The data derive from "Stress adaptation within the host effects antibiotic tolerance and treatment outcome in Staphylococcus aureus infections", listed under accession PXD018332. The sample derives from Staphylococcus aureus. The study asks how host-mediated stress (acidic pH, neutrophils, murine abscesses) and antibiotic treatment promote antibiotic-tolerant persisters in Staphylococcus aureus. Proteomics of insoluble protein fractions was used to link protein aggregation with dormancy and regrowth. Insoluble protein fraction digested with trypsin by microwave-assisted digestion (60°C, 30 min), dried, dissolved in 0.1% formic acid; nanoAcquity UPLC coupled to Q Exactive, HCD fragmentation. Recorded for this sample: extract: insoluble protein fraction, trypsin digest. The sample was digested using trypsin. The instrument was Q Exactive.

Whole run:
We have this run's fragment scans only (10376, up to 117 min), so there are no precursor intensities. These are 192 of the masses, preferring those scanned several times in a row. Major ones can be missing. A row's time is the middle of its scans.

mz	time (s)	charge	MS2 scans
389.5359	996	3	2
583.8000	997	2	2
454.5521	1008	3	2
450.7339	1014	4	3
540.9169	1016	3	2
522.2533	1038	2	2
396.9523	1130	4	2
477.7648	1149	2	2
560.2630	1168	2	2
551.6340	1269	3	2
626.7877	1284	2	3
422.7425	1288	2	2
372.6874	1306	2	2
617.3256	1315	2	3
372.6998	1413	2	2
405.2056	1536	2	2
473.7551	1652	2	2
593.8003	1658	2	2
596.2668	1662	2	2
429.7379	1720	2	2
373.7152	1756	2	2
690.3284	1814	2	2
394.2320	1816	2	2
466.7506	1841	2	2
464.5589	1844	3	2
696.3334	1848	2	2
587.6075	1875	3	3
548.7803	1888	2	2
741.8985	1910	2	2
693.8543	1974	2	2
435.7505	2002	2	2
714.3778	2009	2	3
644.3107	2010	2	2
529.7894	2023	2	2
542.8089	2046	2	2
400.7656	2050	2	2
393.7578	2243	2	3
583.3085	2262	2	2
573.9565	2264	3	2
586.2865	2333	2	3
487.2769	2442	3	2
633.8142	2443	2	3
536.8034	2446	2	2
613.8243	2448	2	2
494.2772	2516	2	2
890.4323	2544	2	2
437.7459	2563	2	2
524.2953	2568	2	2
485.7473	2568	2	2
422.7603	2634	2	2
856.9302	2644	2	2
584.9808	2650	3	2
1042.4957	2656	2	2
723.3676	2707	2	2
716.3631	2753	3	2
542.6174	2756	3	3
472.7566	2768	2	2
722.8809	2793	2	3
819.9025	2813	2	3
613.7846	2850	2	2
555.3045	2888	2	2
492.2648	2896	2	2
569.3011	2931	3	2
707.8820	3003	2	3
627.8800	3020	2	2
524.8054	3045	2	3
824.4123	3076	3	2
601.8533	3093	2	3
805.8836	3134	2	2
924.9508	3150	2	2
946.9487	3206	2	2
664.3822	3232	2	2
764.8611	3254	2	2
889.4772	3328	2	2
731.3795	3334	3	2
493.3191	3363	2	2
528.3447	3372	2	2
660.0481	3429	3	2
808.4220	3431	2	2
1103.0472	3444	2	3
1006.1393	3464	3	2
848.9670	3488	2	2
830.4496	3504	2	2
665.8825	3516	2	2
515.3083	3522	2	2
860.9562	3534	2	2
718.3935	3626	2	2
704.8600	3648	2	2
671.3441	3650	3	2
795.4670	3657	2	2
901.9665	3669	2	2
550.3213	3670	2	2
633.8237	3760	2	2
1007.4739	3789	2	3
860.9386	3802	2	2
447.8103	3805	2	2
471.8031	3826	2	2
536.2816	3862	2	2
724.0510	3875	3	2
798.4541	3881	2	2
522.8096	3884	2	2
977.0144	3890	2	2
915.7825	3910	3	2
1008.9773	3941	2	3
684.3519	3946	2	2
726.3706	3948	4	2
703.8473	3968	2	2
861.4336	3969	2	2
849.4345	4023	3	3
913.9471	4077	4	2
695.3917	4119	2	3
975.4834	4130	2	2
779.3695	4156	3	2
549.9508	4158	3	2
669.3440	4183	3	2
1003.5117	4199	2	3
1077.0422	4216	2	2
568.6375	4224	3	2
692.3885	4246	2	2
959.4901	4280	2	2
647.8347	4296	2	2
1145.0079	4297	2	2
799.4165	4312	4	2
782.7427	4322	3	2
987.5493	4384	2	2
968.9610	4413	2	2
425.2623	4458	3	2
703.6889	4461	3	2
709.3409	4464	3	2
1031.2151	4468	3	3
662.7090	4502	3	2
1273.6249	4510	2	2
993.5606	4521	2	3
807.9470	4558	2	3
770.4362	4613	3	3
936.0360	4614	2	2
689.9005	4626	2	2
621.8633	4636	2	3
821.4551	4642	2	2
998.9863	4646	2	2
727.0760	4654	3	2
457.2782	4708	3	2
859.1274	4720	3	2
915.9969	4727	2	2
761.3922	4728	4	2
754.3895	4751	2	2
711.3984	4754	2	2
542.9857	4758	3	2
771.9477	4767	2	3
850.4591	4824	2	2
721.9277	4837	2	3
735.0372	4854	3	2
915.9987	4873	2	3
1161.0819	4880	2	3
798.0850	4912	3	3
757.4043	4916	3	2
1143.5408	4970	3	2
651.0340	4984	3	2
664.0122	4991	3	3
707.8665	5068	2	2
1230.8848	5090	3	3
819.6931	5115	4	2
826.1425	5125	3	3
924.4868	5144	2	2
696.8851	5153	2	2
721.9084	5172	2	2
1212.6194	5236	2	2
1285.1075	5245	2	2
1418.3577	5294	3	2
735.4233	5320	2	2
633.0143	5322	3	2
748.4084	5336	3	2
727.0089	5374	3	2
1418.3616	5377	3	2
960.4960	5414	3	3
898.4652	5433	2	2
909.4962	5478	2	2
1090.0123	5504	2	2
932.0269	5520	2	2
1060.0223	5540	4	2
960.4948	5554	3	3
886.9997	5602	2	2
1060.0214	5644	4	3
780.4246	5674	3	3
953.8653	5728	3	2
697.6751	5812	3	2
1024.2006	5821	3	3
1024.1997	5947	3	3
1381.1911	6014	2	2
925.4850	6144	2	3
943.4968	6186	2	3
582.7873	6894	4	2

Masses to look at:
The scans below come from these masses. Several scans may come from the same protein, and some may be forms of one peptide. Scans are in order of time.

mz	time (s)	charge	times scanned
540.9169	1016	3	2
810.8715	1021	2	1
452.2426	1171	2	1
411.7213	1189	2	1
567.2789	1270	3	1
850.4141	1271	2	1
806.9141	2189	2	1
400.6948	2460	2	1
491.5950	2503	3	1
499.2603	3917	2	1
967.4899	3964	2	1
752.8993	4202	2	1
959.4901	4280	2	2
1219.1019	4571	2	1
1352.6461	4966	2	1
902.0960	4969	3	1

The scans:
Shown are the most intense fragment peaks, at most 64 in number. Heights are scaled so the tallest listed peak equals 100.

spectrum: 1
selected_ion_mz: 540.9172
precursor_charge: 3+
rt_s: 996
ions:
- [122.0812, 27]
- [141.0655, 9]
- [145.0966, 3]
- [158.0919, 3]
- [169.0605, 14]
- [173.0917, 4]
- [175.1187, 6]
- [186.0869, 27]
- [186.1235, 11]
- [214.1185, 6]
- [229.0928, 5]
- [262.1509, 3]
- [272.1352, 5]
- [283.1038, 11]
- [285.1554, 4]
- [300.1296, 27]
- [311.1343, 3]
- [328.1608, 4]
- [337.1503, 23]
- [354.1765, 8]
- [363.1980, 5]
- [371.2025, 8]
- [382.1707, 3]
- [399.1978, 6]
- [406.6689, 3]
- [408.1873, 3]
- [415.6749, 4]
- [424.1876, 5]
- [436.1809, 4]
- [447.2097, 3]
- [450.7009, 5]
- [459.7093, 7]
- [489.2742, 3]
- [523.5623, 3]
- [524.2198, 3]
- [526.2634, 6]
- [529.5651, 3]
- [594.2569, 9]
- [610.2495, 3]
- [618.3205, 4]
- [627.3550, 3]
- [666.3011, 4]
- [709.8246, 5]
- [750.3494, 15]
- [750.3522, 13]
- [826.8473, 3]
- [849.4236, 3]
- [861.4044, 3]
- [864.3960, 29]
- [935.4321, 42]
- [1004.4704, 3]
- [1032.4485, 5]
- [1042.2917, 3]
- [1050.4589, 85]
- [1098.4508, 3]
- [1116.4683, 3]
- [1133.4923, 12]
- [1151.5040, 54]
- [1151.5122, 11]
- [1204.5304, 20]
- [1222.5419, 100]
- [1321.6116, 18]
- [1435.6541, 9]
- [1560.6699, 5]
Fragment matches:
* 175.1187 = y1
* 262.1509 = y2
* 363.1980 = y3
* 526.2634 = y4
* 750.3522 = y6
* 864.3960 = y7
* 935.4321 = y8
* 1050.4589 = y9
* 1151.5040 = y10
* 1222.5419 = y11
* 1321.6116 = y12
* 1435.6541 = y13
* 186.0869 = b2
* 300.1296 = b3
* 399.1978 = b4
* 424.1876 = y7-17(2+)
* 459.7093 = y8-17(2+)
* 1032.4485 = y9-18
* 1133.4923 = y10-18
* 1204.5304 = y11-18
* 169.0605 = b2-17
* 283.1038 = b3-17
* 382.1707 = b4-17
* 158.0919 = a2
* 272.1352 = a3
* 371.2025 = a4
* 145.0966 = int AT-28
* 173.0917 = int AT
* 186.1235 = int NV-28
* 214.1185 = int NV
* 229.0928 = int NN
* 285.1554 = int NVA
* 328.1608 = int NNV
Possible sequences: {"ANNVATDANHSYTSR": "99%"}
From: UPF0478 protein SAV1739 (SAV1739, Q99TC5)

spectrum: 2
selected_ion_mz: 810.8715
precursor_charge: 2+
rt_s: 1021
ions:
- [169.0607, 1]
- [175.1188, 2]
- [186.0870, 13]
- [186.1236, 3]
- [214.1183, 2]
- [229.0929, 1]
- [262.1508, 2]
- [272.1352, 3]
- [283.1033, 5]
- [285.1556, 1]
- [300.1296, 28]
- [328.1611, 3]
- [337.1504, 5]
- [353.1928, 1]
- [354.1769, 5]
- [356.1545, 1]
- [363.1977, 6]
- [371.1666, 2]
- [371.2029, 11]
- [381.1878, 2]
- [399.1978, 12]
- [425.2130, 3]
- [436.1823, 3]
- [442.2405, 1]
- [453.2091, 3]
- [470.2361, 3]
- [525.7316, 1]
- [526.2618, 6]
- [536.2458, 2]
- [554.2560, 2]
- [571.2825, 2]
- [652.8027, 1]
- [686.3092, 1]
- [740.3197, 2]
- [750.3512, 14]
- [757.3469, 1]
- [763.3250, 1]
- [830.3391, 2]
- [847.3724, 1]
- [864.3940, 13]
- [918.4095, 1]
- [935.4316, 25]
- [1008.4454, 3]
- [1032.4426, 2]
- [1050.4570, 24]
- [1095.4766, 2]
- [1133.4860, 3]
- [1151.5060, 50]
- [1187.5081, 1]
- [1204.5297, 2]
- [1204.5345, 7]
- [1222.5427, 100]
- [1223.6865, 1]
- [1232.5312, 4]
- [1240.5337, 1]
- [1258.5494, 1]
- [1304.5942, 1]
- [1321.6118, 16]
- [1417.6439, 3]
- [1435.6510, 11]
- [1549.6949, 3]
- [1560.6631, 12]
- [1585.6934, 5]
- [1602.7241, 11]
Same neutral mass as scan 1, at another charge and at about the same time. Shared peaks include that scan's y6, y7, y8, y9, y10, y11, y12 and y13.
Fragment matches:
* 175.1188 = y1
* 262.1508 = y2
* 363.1977 = y3
* 526.2618 = y4
* 750.3512 = y6
* 864.3940 = y7
* 935.4316 = y8
* 1050.4570 = y9
* 525.7316 = y9(2+)
* 1151.5060 = y10
* 1222.5427 = y11
* 1321.6118 = y12
* 1435.6510 = y13
* 1549.6949 = y14
* 186.0870 = b2
* 300.1296 = b3
* 399.1978 = b4
* 470.2361 = b5
* 571.2825 = b6
* 686.3092 = b7
* 757.3469 = b8
* 1008.4454 = b10
* 1095.4766 = b11
* 1258.5494 = b12
* 847.3724 = y7-17
* 918.4095 = y8-17
* 1032.4426 = y9-18
* 1133.4860 = y10-18
* 1204.5345 = y11-18
* 1304.5942 = y12-17
* 1417.6439 = y13-18
* 169.0607 = b2-17
* 283.1033 = b3-17
* 381.1878 = b4-18
* 453.2091 = b5-17
* 554.2560 = b6-17
* 740.3197 = b8-17
* 1240.5337 = b12-18
* 272.1352 = a3
* 371.2029 = a4
* 442.2405 = a5
* 186.1236 = int NV-28
* 214.1183 = int NV
* 229.0929 = int NN
* 285.1556 = int NVA
* 328.1611 = int NNV
Possible sequences: {"ANNVATDANHSYTSR": "99%"}
From: UPF0478 protein SAV1739 (SAV1739, Q99TC5)

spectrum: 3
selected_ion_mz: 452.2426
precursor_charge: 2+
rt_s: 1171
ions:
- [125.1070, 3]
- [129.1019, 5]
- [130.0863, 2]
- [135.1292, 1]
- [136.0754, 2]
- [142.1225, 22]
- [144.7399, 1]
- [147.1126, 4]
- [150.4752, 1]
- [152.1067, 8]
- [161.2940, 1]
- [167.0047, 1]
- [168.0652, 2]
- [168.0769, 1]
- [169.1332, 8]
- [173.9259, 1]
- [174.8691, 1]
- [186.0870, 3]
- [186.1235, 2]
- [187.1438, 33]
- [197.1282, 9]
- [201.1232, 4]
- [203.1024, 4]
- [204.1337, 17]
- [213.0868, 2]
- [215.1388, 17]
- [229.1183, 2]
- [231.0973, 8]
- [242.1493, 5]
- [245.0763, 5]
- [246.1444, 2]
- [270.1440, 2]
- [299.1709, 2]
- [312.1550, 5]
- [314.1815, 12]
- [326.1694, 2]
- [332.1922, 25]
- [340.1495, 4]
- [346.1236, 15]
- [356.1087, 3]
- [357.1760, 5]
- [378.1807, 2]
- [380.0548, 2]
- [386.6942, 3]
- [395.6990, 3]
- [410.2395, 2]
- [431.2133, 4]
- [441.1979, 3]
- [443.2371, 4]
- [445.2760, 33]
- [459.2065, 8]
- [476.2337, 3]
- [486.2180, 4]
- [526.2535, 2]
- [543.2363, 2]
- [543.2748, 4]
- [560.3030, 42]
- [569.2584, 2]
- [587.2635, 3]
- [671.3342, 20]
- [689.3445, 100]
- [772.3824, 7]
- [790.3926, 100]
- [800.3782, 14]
Fragment matches:
* 147.1126 = y1
* 204.1337 = y2
* 332.1922 = y3
* 445.2760 = y4
* 560.3030 = y5
* 689.3445 = y6
* 790.3926 = y7
* 395.6990 = y7(2+)
* 215.1388 = b2
* 459.2065 = b4
* 129.1019 = y1-18
* 130.0863 = y1-17
* 186.1235 = y2-18
* 314.1815 = y3-18
* 543.2748 = y5-17
* 671.3342 = y6-18
* 772.3824 = y7-18
* 386.6942 = y7-18(2+)
* 197.1282 = b2-18
* 326.1694 = b3-18
* 441.1979 = b4-18
* 187.1438 = a2
* 431.2133 = a4
* 443.2371 = prec-18(2+)
* 186.0870 = int QG
* 201.1232 = int DI-28
* 203.1024 = int TE-28
* 213.0868 = int TE-18
* 229.1183 = int DI
* 231.0973 = int TE
* 242.1493 = int IQ
* 245.0763 = int ED
* 299.1709 = int IQG
* 346.1236 = int TED
* 357.1760 = int DIQ
* 486.2180 = int EDIQ
Possible sequences: {"LTEDIQGK": "99%"}
From: UPF0478 protein SAV1739 (SAV1739, Q99TC5)

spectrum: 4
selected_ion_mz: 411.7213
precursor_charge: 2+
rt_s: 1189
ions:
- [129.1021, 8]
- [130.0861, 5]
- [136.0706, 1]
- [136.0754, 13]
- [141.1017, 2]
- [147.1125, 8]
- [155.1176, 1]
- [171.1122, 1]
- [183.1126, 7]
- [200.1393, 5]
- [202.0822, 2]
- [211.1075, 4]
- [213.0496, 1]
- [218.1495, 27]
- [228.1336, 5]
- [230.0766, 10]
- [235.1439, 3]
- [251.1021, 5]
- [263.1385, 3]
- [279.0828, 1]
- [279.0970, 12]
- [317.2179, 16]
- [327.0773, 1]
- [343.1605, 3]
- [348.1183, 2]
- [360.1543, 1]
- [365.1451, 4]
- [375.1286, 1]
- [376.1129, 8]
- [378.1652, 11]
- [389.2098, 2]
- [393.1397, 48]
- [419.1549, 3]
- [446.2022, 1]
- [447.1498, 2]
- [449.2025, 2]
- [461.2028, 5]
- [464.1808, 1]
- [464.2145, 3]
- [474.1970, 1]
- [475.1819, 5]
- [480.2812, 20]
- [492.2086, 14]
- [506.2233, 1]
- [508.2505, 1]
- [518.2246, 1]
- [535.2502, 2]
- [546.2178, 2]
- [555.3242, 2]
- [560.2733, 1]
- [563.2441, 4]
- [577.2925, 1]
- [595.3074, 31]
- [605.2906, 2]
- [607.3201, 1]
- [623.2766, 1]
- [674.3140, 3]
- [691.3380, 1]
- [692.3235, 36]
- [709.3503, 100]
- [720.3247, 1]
Fragment matches:
* 147.1125 = y1
* 218.1495 = y2
* 317.2179 = y3
* 480.2812 = y4
* 595.3074 = y5
* 709.3503 = y6
* 228.1336 = b2
* 343.1605 = b3
* 506.2233 = b4
* 605.2906 = b5
* 129.1021 = y1-18
* 130.0861 = y1-17
* 577.2925 = y5-18
* 691.3380 = y6-18
* 692.3235 = y6-17
* 211.1075 = b2-17
* 200.1393 = a2
* 171.1122 = int VA
* 202.0822 = int ND-28
* 230.0766 = int ND
* 235.1439 = int YV-28
* 251.1021 = int DY-28
* 263.1385 = int YV
* 279.0970 = int DY
* 378.1652 = int DYV
* 393.1397 = int NDY
* 449.2025 = int DYVA
* 492.2086 = int NDYV
* 136.0754 = Imm-Y
Possible sequences: {"LNDYVAK": "45%", "NLDYVAK": "30%", "something unlisted": "25%"}

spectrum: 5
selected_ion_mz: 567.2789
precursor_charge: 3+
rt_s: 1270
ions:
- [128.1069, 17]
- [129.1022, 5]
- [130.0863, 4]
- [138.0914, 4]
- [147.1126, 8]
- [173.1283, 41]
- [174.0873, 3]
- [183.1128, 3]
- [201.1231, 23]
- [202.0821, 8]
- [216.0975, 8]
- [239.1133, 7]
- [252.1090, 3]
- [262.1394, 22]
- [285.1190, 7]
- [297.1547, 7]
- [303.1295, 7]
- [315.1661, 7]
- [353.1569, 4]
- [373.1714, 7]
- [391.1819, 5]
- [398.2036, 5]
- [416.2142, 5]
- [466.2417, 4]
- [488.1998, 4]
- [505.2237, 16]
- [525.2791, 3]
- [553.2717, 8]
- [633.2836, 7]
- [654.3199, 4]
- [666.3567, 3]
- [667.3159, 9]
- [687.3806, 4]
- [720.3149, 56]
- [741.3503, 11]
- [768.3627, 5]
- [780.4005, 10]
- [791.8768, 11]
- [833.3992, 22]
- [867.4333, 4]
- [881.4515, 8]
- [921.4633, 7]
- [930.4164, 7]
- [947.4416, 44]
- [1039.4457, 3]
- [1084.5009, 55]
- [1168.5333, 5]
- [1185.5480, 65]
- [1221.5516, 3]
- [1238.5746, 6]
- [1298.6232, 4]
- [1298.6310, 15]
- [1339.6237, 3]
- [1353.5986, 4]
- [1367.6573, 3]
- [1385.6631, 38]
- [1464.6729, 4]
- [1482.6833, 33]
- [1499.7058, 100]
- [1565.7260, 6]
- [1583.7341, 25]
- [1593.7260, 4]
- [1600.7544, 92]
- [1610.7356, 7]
Fragment matches:
* 147.1126 = y1
* 262.1394 = y2
* 391.1819 = y3
* 505.2237 = y4
* 633.2836 = y5
* 720.3149 = y6
* 833.3992 = y7
* 947.4416 = y8
* 1084.5009 = y9
* 1185.5480 = y10
* 1298.6310 = y11
* 1385.6631 = y12
* 1499.7058 = y13
* 1600.7544 = y14
* 201.1231 = b2
* 315.1661 = b3
* 867.4333 = b8
* 129.1022 = y1-18
* 130.0863 = y1-17
* 373.1714 = y3-18
* 488.1998 = y4-17
* 930.4164 = y8-17
* 1367.6573 = y12-18
* 1482.6833 = y13-17
* 741.3503 = y13-18(2+)
* 1583.7341 = y14-17
* 791.8768 = y14-18(2+)
* 183.1128 = b2-18
* 297.1547 = b3-18
* 768.3627 = b14-18(2+)
* 173.1283 = a2
* 174.0873 = int NS-28
* 202.0821 = int NS
* 216.0975 = int TN
* 239.1133 = int TH
* 252.1090 = int HN
* 285.1190 = int TNS-18
* 303.1295 = int TNS
* 353.1569 = int THN
* 416.2142 = int TNSI
* 466.2417 = int ITHN
Possible sequences: {"VTNSITHNISQNEDK": "99%"}
From: UPF0478 protein SAV1739 (SAV1739, Q99TC5)

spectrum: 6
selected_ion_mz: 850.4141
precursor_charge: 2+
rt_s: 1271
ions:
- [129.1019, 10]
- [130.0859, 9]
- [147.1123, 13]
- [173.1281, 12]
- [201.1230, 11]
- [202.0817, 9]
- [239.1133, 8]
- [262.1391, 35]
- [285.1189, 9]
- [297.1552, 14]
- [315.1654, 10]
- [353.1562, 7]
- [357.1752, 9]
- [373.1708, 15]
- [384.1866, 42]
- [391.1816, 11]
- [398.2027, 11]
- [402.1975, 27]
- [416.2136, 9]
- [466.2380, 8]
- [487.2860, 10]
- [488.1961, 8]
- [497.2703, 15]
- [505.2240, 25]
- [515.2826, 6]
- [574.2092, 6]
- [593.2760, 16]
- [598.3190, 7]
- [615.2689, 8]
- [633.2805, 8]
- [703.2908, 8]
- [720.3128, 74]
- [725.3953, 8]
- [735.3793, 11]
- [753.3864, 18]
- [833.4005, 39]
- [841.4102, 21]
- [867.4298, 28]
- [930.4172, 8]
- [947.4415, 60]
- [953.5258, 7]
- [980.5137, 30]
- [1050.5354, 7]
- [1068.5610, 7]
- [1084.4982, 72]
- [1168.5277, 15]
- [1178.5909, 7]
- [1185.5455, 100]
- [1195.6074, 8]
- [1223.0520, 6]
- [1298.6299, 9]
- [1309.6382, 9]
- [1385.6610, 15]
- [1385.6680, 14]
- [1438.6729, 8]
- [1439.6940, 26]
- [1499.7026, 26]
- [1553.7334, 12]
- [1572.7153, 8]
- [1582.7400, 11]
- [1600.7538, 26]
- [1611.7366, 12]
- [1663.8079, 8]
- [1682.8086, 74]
The same neutral mass as scan 5, in a different charge state and at about the same time. Recurring here: that scan's y7, y8, y9, y10, y11, y12, y13 and y14.
Fragment matches:
* 147.1123 = y1
* 262.1391 = y2
* 391.1816 = y3
* 505.2240 = y4
* 633.2805 = y5
* 720.3128 = y6
* 833.4005 = y7
* 947.4415 = y8
* 1084.4982 = y9
* 1185.5455 = y10
* 593.2760 = y10(2+)
* 1298.6299 = y11
* 1385.6680 = y12
* 1499.7026 = y13
* 1600.7538 = y14
* 201.1230 = b2
* 315.1654 = b3
* 402.1975 = b4
* 515.2826 = b5
* 753.3864 = b7
* 867.4298 = b8
* 980.5137 = b9
* 1195.6074 = b11
* 1309.6382 = b12
* 129.1019 = y1-18
* 130.0859 = y1-17
* 373.1708 = y3-18
* 488.1961 = y4-17
* 615.2689 = y5-18
* 703.2908 = y6-17
* 930.4172 = y8-17
* 1168.5277 = y10-17
* 1582.7400 = y14-18
* 297.1552 = b3-18
* 384.1866 = b4-18
* 497.2703 = b5-18
* 598.3190 = b6-18
* 735.3793 = b7-18
* 173.1281 = a2
* 487.2860 = a5
* 725.3953 = a7
* 841.4102 = prec-18(2+)
* 202.0817 = int NS
* 239.1133 = int TH
* 353.1562 = int THN
* 416.2136 = int TNSI
* 466.2380 = int ITHN
Possible sequences: {"VTNSITHNISQNEDK": "99%"}
From: UPF0478 protein SAV1739 (SAV1739, Q99TC5)

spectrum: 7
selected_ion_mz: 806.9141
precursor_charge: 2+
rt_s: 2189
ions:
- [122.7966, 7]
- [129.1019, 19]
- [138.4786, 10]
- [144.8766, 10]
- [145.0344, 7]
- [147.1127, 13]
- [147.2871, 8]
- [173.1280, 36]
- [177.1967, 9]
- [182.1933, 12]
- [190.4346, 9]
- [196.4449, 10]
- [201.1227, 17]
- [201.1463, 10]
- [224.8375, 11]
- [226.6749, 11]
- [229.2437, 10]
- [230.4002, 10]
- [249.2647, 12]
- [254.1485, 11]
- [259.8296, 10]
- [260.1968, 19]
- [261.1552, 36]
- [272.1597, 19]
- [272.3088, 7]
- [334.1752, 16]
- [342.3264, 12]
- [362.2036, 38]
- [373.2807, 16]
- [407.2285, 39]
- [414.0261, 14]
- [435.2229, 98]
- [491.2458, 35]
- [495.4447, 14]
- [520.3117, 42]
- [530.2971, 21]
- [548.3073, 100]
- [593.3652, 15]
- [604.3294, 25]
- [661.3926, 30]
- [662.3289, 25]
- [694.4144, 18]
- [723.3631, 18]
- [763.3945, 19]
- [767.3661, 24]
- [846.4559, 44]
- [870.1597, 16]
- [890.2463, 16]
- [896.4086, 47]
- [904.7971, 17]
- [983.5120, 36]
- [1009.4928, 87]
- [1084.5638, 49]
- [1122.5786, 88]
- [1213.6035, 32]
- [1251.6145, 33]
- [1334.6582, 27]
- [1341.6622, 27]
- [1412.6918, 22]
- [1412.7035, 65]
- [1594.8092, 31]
Fragment matches:
* 147.1127 = y1
* 261.1552 = y2
* 362.2036 = y3
* 491.2458 = y4
* 604.3294 = y5
* 846.4559 = y7
* 983.5120 = y8
* 1084.5638 = y9
* 1213.6035 = y10
* 1341.6622 = y11
* 1412.7035 = y12
* 763.3945 = y13(2+)
* 201.1227 = b2
* 272.1597 = b3
* 767.3661 = b7
* 896.4086 = b8
* 1009.4928 = b9
* 1122.5786 = b10
* 1251.6145 = b11
* 129.1019 = y1-18
* 662.3289 = y11-18(2+)
* 254.1485 = b3-18
* 1334.6582 = b12-18
* 173.1280 = a2
Possible sequences: {"SLAQETHEIIETNK": "99%"}
From: N-acetyl-alpha-D-glucosaminyl L-malate synthase (QU38_13715, A0AA40MHN1)

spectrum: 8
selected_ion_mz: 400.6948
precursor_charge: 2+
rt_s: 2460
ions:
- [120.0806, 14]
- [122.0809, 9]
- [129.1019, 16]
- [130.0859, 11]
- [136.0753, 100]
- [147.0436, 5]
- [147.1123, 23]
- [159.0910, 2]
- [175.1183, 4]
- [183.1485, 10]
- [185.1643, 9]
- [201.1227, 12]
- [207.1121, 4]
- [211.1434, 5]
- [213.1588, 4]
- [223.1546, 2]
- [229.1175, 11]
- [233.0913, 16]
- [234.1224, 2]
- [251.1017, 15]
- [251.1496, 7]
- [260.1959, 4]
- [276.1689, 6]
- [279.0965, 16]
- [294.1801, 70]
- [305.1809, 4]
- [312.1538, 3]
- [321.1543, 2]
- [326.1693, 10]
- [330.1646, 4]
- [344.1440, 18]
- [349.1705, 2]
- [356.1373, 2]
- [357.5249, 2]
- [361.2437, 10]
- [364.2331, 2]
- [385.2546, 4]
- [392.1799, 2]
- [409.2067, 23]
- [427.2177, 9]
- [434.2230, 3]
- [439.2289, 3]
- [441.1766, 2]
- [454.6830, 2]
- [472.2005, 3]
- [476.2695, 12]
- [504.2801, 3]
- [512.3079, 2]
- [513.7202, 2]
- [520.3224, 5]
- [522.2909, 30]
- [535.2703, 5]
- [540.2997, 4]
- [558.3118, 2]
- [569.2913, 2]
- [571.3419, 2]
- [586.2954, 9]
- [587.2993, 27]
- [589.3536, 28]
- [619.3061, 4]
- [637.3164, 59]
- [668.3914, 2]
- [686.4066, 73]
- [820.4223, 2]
Fragment matches:
* 147.1123 = y1
* 637.3164 = y7
* 251.1017 = b2
* 129.1019 = y1-18
* 130.0859 = y1-17
* 619.3061 = y7-18
* 233.0913 = b2-18
* 392.1799 = prec-17(2+)
* 136.0753 = Imm-Y
Possible sequences: {"YSTGTGSK": "25%", "something unlisted": "75%"}
From: Sau1hsdS1 (B0FFT8), if the peptide is right

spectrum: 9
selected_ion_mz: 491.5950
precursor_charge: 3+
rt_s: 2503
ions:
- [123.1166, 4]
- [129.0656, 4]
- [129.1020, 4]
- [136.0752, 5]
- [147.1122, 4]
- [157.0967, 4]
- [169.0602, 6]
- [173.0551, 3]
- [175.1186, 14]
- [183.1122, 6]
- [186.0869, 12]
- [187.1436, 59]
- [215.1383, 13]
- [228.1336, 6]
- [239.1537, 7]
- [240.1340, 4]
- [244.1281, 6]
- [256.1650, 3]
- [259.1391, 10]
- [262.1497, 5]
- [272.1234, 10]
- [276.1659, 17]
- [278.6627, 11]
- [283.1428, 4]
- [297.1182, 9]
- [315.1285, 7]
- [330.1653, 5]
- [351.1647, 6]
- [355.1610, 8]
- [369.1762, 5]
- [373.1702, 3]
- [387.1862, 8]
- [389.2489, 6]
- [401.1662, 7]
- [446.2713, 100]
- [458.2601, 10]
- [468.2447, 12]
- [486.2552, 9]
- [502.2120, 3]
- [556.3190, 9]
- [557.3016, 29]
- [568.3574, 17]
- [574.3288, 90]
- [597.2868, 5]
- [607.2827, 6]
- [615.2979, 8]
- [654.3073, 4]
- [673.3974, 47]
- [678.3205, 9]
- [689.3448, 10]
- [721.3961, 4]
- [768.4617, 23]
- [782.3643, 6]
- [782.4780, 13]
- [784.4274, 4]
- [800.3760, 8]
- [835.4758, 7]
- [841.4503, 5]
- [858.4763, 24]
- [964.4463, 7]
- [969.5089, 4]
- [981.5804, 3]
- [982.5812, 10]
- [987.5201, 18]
Fragment matches:
* 175.1186 = y1
* 276.1659 = y2
* 389.2489 = y3
* 446.2713 = y4
* 574.3288 = y5
* 673.3974 = y6
* 858.4763 = y8
* 987.5201 = y9
* 215.1383 = b2
* 330.1653 = b3
* 387.1862 = b4
* 486.2552 = b5
* 615.2979 = b6
* 800.3760 = b8
* 259.1391 = y2-17
* 556.3190 = y5-18
* 557.3016 = y5-17
* 278.6627 = y5-18(2+)
* 784.4274 = y7-17
* 841.4503 = y8-17
* 969.5089 = y9-18
* 369.1762 = b4-18
* 468.2447 = b5-18
* 597.2868 = b6-18
* 654.3073 = b7-18
* 782.3643 = b8-18
* 187.1436 = a2
* 458.2601 = a5
* 129.1020 = int GV-28
* 157.0967 = int GV
* 173.0551 = int DG
* 186.0869 = int GQ
* 228.1336 = int QV
* 272.1234 = int DGV
* 297.1182 = int EGQ-18
* 315.1285 = int EGQ
* 401.1662 = int DGVE
Possible sequences: {"TLDGVEGQVQGITR": "99%"}
From: UPF0478 protein SAV1739 (SAV1739, Q99TC5)

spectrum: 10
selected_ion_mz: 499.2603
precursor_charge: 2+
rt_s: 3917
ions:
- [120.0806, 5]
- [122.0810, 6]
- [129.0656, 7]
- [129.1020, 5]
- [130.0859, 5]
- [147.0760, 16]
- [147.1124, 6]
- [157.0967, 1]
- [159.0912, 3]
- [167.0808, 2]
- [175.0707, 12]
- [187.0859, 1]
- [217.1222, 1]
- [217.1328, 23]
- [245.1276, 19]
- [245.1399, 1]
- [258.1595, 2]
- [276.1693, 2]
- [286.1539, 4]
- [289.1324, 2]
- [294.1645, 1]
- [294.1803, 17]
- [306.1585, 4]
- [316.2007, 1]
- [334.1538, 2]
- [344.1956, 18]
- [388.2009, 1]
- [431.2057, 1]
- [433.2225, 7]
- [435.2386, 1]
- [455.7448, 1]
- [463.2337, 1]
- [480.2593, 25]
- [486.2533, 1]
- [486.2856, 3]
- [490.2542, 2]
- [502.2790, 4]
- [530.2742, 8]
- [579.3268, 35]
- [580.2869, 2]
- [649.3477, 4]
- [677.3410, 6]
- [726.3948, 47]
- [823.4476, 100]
Fragment matches:
* 147.1124 = y1
* 294.1803 = y2
* 480.2593 = y3
* 579.3268 = y4
* 726.3948 = y5
* 823.4476 = y6
* 455.7448 = y7(2+)
* 175.0707 = b2
* 129.1020 = y1-18
* 130.0859 = y1-17
* 276.1693 = y2-18
* 463.2337 = y3-17
* 147.0760 = a2
* 490.2542 = prec-18(2+)
* 217.1328 = int PF-28
* 245.1276 = int PF
* 258.1595 = int VW-28
* 286.1539 = int VW
* 306.1585 = int WF-28
* 334.1538 = int WF
* 344.1956 = int PFV
* 433.2225 = int FVW
* 530.2742 = int PFVW
* 580.2869 = int FVWF
* 677.3410 = int PFVWF
* 120.0806 = Imm-F
* 159.0912 = Imm-W
Possible sequences: {"SSPFVWFK": "99%"}
From: Prolyl oligopeptidase family serine peptidase (G0Y31_06555, A0A6G4N4Y8)

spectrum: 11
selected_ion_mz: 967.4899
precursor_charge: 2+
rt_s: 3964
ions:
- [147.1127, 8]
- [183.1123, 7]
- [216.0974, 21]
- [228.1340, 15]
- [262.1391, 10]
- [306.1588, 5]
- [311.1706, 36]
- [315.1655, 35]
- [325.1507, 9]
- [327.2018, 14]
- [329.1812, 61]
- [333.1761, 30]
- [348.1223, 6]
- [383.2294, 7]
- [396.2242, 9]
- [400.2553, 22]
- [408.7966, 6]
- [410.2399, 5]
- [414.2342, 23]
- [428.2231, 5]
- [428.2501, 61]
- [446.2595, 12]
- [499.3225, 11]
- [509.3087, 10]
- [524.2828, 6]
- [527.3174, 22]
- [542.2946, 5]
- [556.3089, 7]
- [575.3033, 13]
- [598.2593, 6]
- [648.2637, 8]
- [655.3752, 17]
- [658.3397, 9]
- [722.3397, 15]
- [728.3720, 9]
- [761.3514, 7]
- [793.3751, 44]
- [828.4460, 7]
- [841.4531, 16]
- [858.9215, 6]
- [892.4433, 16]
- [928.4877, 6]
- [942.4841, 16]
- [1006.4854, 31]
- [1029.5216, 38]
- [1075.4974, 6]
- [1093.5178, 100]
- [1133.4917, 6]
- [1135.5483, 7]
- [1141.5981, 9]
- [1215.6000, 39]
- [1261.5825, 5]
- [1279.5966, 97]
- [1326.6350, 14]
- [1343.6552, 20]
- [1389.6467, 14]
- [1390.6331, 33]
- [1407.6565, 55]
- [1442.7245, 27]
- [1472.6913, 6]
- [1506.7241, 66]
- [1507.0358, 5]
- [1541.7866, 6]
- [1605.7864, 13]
Fragment matches:
* 147.1127 = y1
* 262.1391 = y2
* 333.1761 = y3
* 446.2595 = y4
* 575.3033 = y5
* 722.3397 = y6
* 793.3751 = y7
* 892.4433 = y8
* 1006.4854 = y9
* 1093.5178 = y10
* 1279.5966 = y11
* 1407.6565 = y12
* 1506.7241 = y13
* 1605.7864 = y14
* 329.1812 = b3
* 428.2501 = b4
* 527.3174 = b5
* 655.3752 = b6
* 841.4531 = b7
* 928.4877 = b8
* 1141.5981 = b10
* 315.1655 = y3-18
* 658.3397 = y6-64
* 828.4460 = y8-64
* 942.4841 = y9-64
* 1029.5216 = y10-64
* 1075.4974 = y10-18
* 1215.6000 = y11-64
* 1261.5825 = y11-18
* 1343.6552 = y12-64
* 1389.6467 = y12-18
* 1390.6331 = y12-17
* 1442.7245 = y13-64
* 1541.7866 = y14-64
* 858.9215 = y15-17(2+)
* 183.1123 = b2-18
* 311.1706 = b3-18
* 410.2399 = b4-18
* 509.3087 = b5-18
* 400.2553 = a4
* 499.3225 = a5
* 216.0974 = int SQ
* 228.1340 = int QV
* 327.2018 = int QVV
* 348.1223 = int AM[Oxidation]E
* 414.2342 = int SQVV
Possible sequences: {"ISQVVQWSNVAM[Oxidation]EIADK": "99%"}
From: UPF0478 protein SAV1739 (SAV1739, Q99TC5)

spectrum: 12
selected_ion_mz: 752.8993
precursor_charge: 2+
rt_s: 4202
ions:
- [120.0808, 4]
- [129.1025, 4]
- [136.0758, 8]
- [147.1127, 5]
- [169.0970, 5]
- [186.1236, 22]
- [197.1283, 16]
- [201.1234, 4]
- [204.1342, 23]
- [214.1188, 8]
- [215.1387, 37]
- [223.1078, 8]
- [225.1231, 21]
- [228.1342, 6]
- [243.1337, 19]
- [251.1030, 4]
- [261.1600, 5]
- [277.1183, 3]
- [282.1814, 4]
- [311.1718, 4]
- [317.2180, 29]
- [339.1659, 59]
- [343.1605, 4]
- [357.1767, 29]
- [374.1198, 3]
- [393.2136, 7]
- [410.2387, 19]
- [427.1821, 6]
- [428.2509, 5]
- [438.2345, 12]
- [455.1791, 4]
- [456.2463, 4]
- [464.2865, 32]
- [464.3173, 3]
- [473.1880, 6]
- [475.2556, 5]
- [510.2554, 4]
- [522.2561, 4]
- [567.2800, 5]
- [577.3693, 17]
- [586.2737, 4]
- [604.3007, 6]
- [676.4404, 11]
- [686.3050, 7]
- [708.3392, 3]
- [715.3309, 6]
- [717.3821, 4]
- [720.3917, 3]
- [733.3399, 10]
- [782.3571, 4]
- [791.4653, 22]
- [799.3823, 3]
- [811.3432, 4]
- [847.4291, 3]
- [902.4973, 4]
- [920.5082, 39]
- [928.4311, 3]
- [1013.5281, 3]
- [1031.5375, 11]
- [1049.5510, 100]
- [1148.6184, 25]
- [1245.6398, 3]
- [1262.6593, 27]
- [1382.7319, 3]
Fragment matches:
* 147.1127 = y1
* 204.1342 = y2
* 317.2180 = y3
* 464.2865 = y4
* 577.3693 = y5
* 676.4404 = y6
* 791.4653 = y7
* 920.5082 = y8
* 1049.5510 = y9
* 1148.6184 = y10
* 1262.6593 = y11
* 243.1337 = b2
* 357.1767 = b3
* 456.2463 = b4
* 928.4311 = b8
* 129.1025 = y1-18
* 186.1236 = y2-18
* 902.4973 = y8-18
* 1031.5375 = y9-18
* 1245.6398 = y11-17
* 225.1231 = b2-18
* 339.1659 = b3-18
* 438.2345 = b4-18
* 567.2800 = b5-18
* 811.3432 = b7-18
* 215.1387 = a2
* 428.2509 = a4
* 214.1188 = int NV
* 228.1342 = int LN
* 261.1600 = int LF
* 343.1605 = int NVE
* 374.1198 = int EED
* 473.1880 = int VEED
* 475.2556 = int DVLF
* 120.0808 = Imm-F
Possible sequences: {"ELNVEEDVLFLGK": "99%"}
From: N-acetyl-alpha-D-glucosaminyl L-malate synthase (QU38_13715, A0AA40MHN1)

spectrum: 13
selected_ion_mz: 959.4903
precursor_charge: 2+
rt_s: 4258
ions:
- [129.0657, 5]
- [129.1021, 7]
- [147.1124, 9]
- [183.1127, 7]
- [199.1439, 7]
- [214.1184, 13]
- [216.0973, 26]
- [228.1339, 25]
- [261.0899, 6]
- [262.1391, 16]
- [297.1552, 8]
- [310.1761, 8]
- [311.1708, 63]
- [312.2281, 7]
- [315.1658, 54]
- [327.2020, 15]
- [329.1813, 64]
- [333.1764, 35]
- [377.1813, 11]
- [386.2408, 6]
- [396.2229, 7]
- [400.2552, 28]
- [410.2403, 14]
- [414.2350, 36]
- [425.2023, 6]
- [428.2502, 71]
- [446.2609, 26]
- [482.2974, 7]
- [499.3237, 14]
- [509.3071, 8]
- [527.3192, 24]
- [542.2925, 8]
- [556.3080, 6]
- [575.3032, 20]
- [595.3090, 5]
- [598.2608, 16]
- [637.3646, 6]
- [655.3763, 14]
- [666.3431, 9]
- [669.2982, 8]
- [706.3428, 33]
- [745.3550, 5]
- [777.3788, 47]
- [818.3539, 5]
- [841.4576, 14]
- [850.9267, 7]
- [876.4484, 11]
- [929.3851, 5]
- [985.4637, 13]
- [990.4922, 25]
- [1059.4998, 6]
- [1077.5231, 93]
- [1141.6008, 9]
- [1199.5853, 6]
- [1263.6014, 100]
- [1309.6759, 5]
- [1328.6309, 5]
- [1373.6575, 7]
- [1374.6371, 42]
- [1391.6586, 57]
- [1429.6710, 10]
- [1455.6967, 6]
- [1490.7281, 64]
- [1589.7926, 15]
Compared with scan 11, this peptide measures about 16.00 Da lighter. Shared peaks include scan 11's b6, b7, b10, y1, y2, y3, y4 and y5. Moved by the same mass: that scan's y6 to 706.3428, y7 to 777.3788, y8 to 876.4484, y9 to 990.4922, y10 to 1077.5231.
Fragment matches:
* 147.1124 = y1
* 262.1391 = y2
* 333.1764 = y3
* 446.2609 = y4
* 575.3032 = y5
* 706.3428 = y6
* 777.3788 = y7
* 876.4484 = y8
* 990.4922 = y9
* 1077.5231 = y10
* 1263.6014 = y11
* 1391.6586 = y12
* 1490.7281 = y13
* 1589.7926 = y14
* 329.1813 = b3
* 428.2502 = b4
* 527.3192 = b5
* 655.3763 = b6
* 841.4576 = b7
* 1141.6008 = b10
* 129.1021 = y1-18
* 315.1658 = y3-18
* 1373.6575 = y12-18
* 1374.6371 = y12-17
* 183.1127 = b2-18
* 311.1708 = b3-18
* 410.2403 = b4-18
* 509.3071 = b5-18
* 637.3646 = b6-18
* 1455.6967 = b13-17
* 400.2552 = a4
* 499.3237 = a5
* 199.1439 = int VV
* 214.1184 = int NV
* 216.0973 = int SQ
* 228.1339 = int QV
* 261.0899 = int ME
* 327.2020 = int QVV
* 414.2350 = int SQVV
Possible sequences: {"ISQVVQWSNVAMEIADK": "99%"}
From: UPF0478 protein SAV1739 (SAV1739, Q99TC5)

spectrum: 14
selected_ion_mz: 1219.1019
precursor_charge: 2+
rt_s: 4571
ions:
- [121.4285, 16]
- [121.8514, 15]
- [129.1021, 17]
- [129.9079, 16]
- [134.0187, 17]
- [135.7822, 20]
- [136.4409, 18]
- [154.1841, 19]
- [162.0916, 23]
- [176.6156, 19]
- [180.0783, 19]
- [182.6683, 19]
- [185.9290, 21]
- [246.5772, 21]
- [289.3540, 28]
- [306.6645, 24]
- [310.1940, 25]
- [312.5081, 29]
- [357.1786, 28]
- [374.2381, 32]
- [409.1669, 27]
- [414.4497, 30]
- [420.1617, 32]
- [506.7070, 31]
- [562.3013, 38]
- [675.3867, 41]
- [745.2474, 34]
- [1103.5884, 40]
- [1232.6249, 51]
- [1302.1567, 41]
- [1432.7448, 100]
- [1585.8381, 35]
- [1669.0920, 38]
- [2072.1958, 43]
Fragment matches:
* 374.2381 = y3
* 562.3013 = y5
* 675.3867 = y6
* 1103.5884 = y10
* 1232.6249 = y11
* 1432.7448 = y13
* 357.1786 = b3
* 129.1021 = y1-18
Possible sequences: {"DLQNEYEISLEQSNVLGMLNK": "90%"}
From: Teicoplanin-resistance associated HTH-type transcriptional regulator TcaR (tcaR, A0A380DZ12)

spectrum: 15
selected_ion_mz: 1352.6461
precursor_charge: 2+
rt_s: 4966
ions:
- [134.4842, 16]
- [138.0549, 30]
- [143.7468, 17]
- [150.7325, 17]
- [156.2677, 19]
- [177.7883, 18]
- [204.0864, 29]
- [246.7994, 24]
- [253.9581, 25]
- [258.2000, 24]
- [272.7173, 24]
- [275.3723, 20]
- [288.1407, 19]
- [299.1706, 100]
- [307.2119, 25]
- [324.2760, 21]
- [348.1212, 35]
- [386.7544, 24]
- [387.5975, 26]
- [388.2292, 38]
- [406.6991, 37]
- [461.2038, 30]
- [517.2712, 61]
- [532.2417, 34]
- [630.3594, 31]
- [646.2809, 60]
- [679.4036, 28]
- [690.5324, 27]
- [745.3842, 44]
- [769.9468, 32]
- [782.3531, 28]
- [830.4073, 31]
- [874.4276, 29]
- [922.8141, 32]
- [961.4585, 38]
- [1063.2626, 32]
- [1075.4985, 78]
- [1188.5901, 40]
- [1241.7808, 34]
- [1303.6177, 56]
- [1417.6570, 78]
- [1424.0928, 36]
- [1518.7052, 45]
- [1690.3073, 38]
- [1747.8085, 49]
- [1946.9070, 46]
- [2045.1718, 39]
Fragment matches:
* 388.2292 = y3
* 517.2712 = y4
* 630.3594 = y5
* 745.3842 = y6
* 874.4276 = y7
* 961.4585 = y8
* 1075.4985 = y9
* 1188.5901 = y10
* 1303.6177 = y11
* 1417.6570 = y12
* 1518.7052 = y13
* 299.1706 = b3
* 646.2809 = b6
* 830.4073 = b8
* 348.1212 = int MTD
* 461.2038 = int IMTD
Possible sequences: {"NAIMTDIAQDITNDLNSEDIENVR": "99%"}
From: Teicoplanin-resistance associated HTH-type transcriptional regulator TcaR (tcaR, A0A380DZ12)

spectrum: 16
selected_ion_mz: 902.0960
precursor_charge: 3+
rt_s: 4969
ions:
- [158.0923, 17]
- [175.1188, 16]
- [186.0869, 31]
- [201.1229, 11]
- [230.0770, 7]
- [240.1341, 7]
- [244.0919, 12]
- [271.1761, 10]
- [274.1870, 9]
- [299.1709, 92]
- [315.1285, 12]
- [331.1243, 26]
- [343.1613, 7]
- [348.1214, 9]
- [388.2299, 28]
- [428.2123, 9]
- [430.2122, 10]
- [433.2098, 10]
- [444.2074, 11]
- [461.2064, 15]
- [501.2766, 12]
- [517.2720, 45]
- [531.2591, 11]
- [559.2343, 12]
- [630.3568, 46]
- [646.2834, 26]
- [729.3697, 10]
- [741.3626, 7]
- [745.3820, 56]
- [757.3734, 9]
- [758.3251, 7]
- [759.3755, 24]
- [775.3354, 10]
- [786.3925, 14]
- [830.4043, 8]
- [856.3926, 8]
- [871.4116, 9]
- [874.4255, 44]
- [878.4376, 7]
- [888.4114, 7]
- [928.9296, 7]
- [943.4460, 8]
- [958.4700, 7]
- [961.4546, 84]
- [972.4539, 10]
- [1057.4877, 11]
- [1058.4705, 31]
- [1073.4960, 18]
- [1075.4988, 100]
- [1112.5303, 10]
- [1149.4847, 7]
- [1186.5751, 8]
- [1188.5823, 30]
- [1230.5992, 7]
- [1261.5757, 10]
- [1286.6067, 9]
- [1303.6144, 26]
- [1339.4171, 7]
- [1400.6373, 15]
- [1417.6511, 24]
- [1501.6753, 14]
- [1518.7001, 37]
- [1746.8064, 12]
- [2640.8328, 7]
The same neutral mass as scan 15, at another charge and at about the same time. Shared peaks include scan 15's y6, y7, y8, y9, y10, y11, y12 and y13.
Fragment matches:
* 175.1188 = y1
* 274.1870 = y2
* 388.2299 = y3
* 517.2720 = y4
* 630.3568 = y5
* 745.3820 = y6
* 874.4255 = y7
* 961.4546 = y8
* 1075.4988 = y9
* 1188.5823 = y10
* 1303.6144 = y11
* 1417.6511 = y12
* 1518.7001 = y13
* 1746.8064 = y15
* 186.0869 = b2
* 299.1709 = b3
* 430.2122 = b4
* 531.2591 = b5
* 646.2834 = b6
* 759.3755 = b7
* 830.4043 = b8
* 958.4700 = b9
* 1073.4960 = b10
* 1186.5751 = b11
* 943.4460 = y8-18
* 1057.4877 = y9-18
* 1058.4705 = y9-17
* 1400.6373 = y12-17
* 1501.6753 = y13-17
* 928.9296 = y16-18(2+)
* 741.3626 = b7-18
* 158.0923 = a2
* 271.1761 = a3
* 230.0770 = int ND
* 244.0919 = int QD
* 315.1285 = int AQD
* 331.1243 = int TND
* 343.1613 = int NDL
* 348.1214 = int MTD
* 428.2123 = int DIAQ
* 444.2074 = int DITN
* 461.2064 = int IMTD
Possible sequences: {"NAIMTDIAQDITNDLNSEDIENVR": "99%"}
From: Teicoplanin-resistance associated HTH-type transcriptional regulator TcaR (tcaR, A0A380DZ12)
Likely interfering peptide: NMITGAAQMDGGILVVSAADGPMPQTR/3 at m/z 901.11, with y4 501.2766, y6 729.3697, y7 786.3925, y9 972.4539

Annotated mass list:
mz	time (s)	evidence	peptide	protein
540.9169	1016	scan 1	ANNVATDANHSYTSR	SAV1739
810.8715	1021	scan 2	ANNVATDANHSYTSR	SAV1739
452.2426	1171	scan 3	LTEDIQGK	SAV1739
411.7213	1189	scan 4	LNDYVAK (only a guess)	-
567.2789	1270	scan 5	VTNSITHNISQNEDK	SAV1739
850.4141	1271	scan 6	VTNSITHNISQNEDK	SAV1739
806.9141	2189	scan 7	SLAQETHEIIETNK	N-acetyl-alpha-D-glucosaminyl L-malate synthase (A0AA40MHN1)
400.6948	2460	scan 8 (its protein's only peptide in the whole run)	YSTGTGSK (only a guess)	Sau1hsdS1 (B0FFT8), if the peptide is right (rests on one peptide)
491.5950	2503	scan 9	TLDGVEGQVQGITR	SAV1739
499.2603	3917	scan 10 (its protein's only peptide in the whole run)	SSPFVWFK	Prolyl oligopeptidase family serine peptidase (A0A6G4N4Y8) (rests on one peptide)
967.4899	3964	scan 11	ISQVVQWSNVAM[Oxidation]EIADK	SAV1739
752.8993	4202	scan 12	ELNVEEDVLFLGK	N-acetyl-alpha-D-glucosaminyl L-malate synthase (A0AA40MHN1)
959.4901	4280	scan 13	ISQVVQWSNVAMEIADK	SAV1739
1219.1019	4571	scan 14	DLQNEYEISLEQSNVLGMLNK	tcaR
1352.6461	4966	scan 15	NAIMTDIAQDITNDLNSEDIENVR	tcaR
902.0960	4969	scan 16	NAIMTDIAQDITNDLNSEDIENVR	tcaR

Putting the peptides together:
- Scans 1, 2, 3, 5, 6, 9, 11 and 13: 5 peptides of UPF0478 protein SAV1739 (SAV1739, Q99TC5). These scans cover residues 40-53, 65-72, 100-131 and 146-160 of its 163 residues.
- Scans 7 and 12: 2 peptides of N-acetyl-alpha-D-glucosaminyl L-malate synthase (QU38_13715, A0AA40MHN1). These scans cover residues 151-164 and 247-259 of its 380 residues.
- Scans 14, 15 and 16: 2 peptides of Teicoplanin-resistance associated HTH-type transcriptional regulator TcaR (tcaR, A0A380DZ12). These scans cover residues 29-49 and 111-134 of its 151 residues.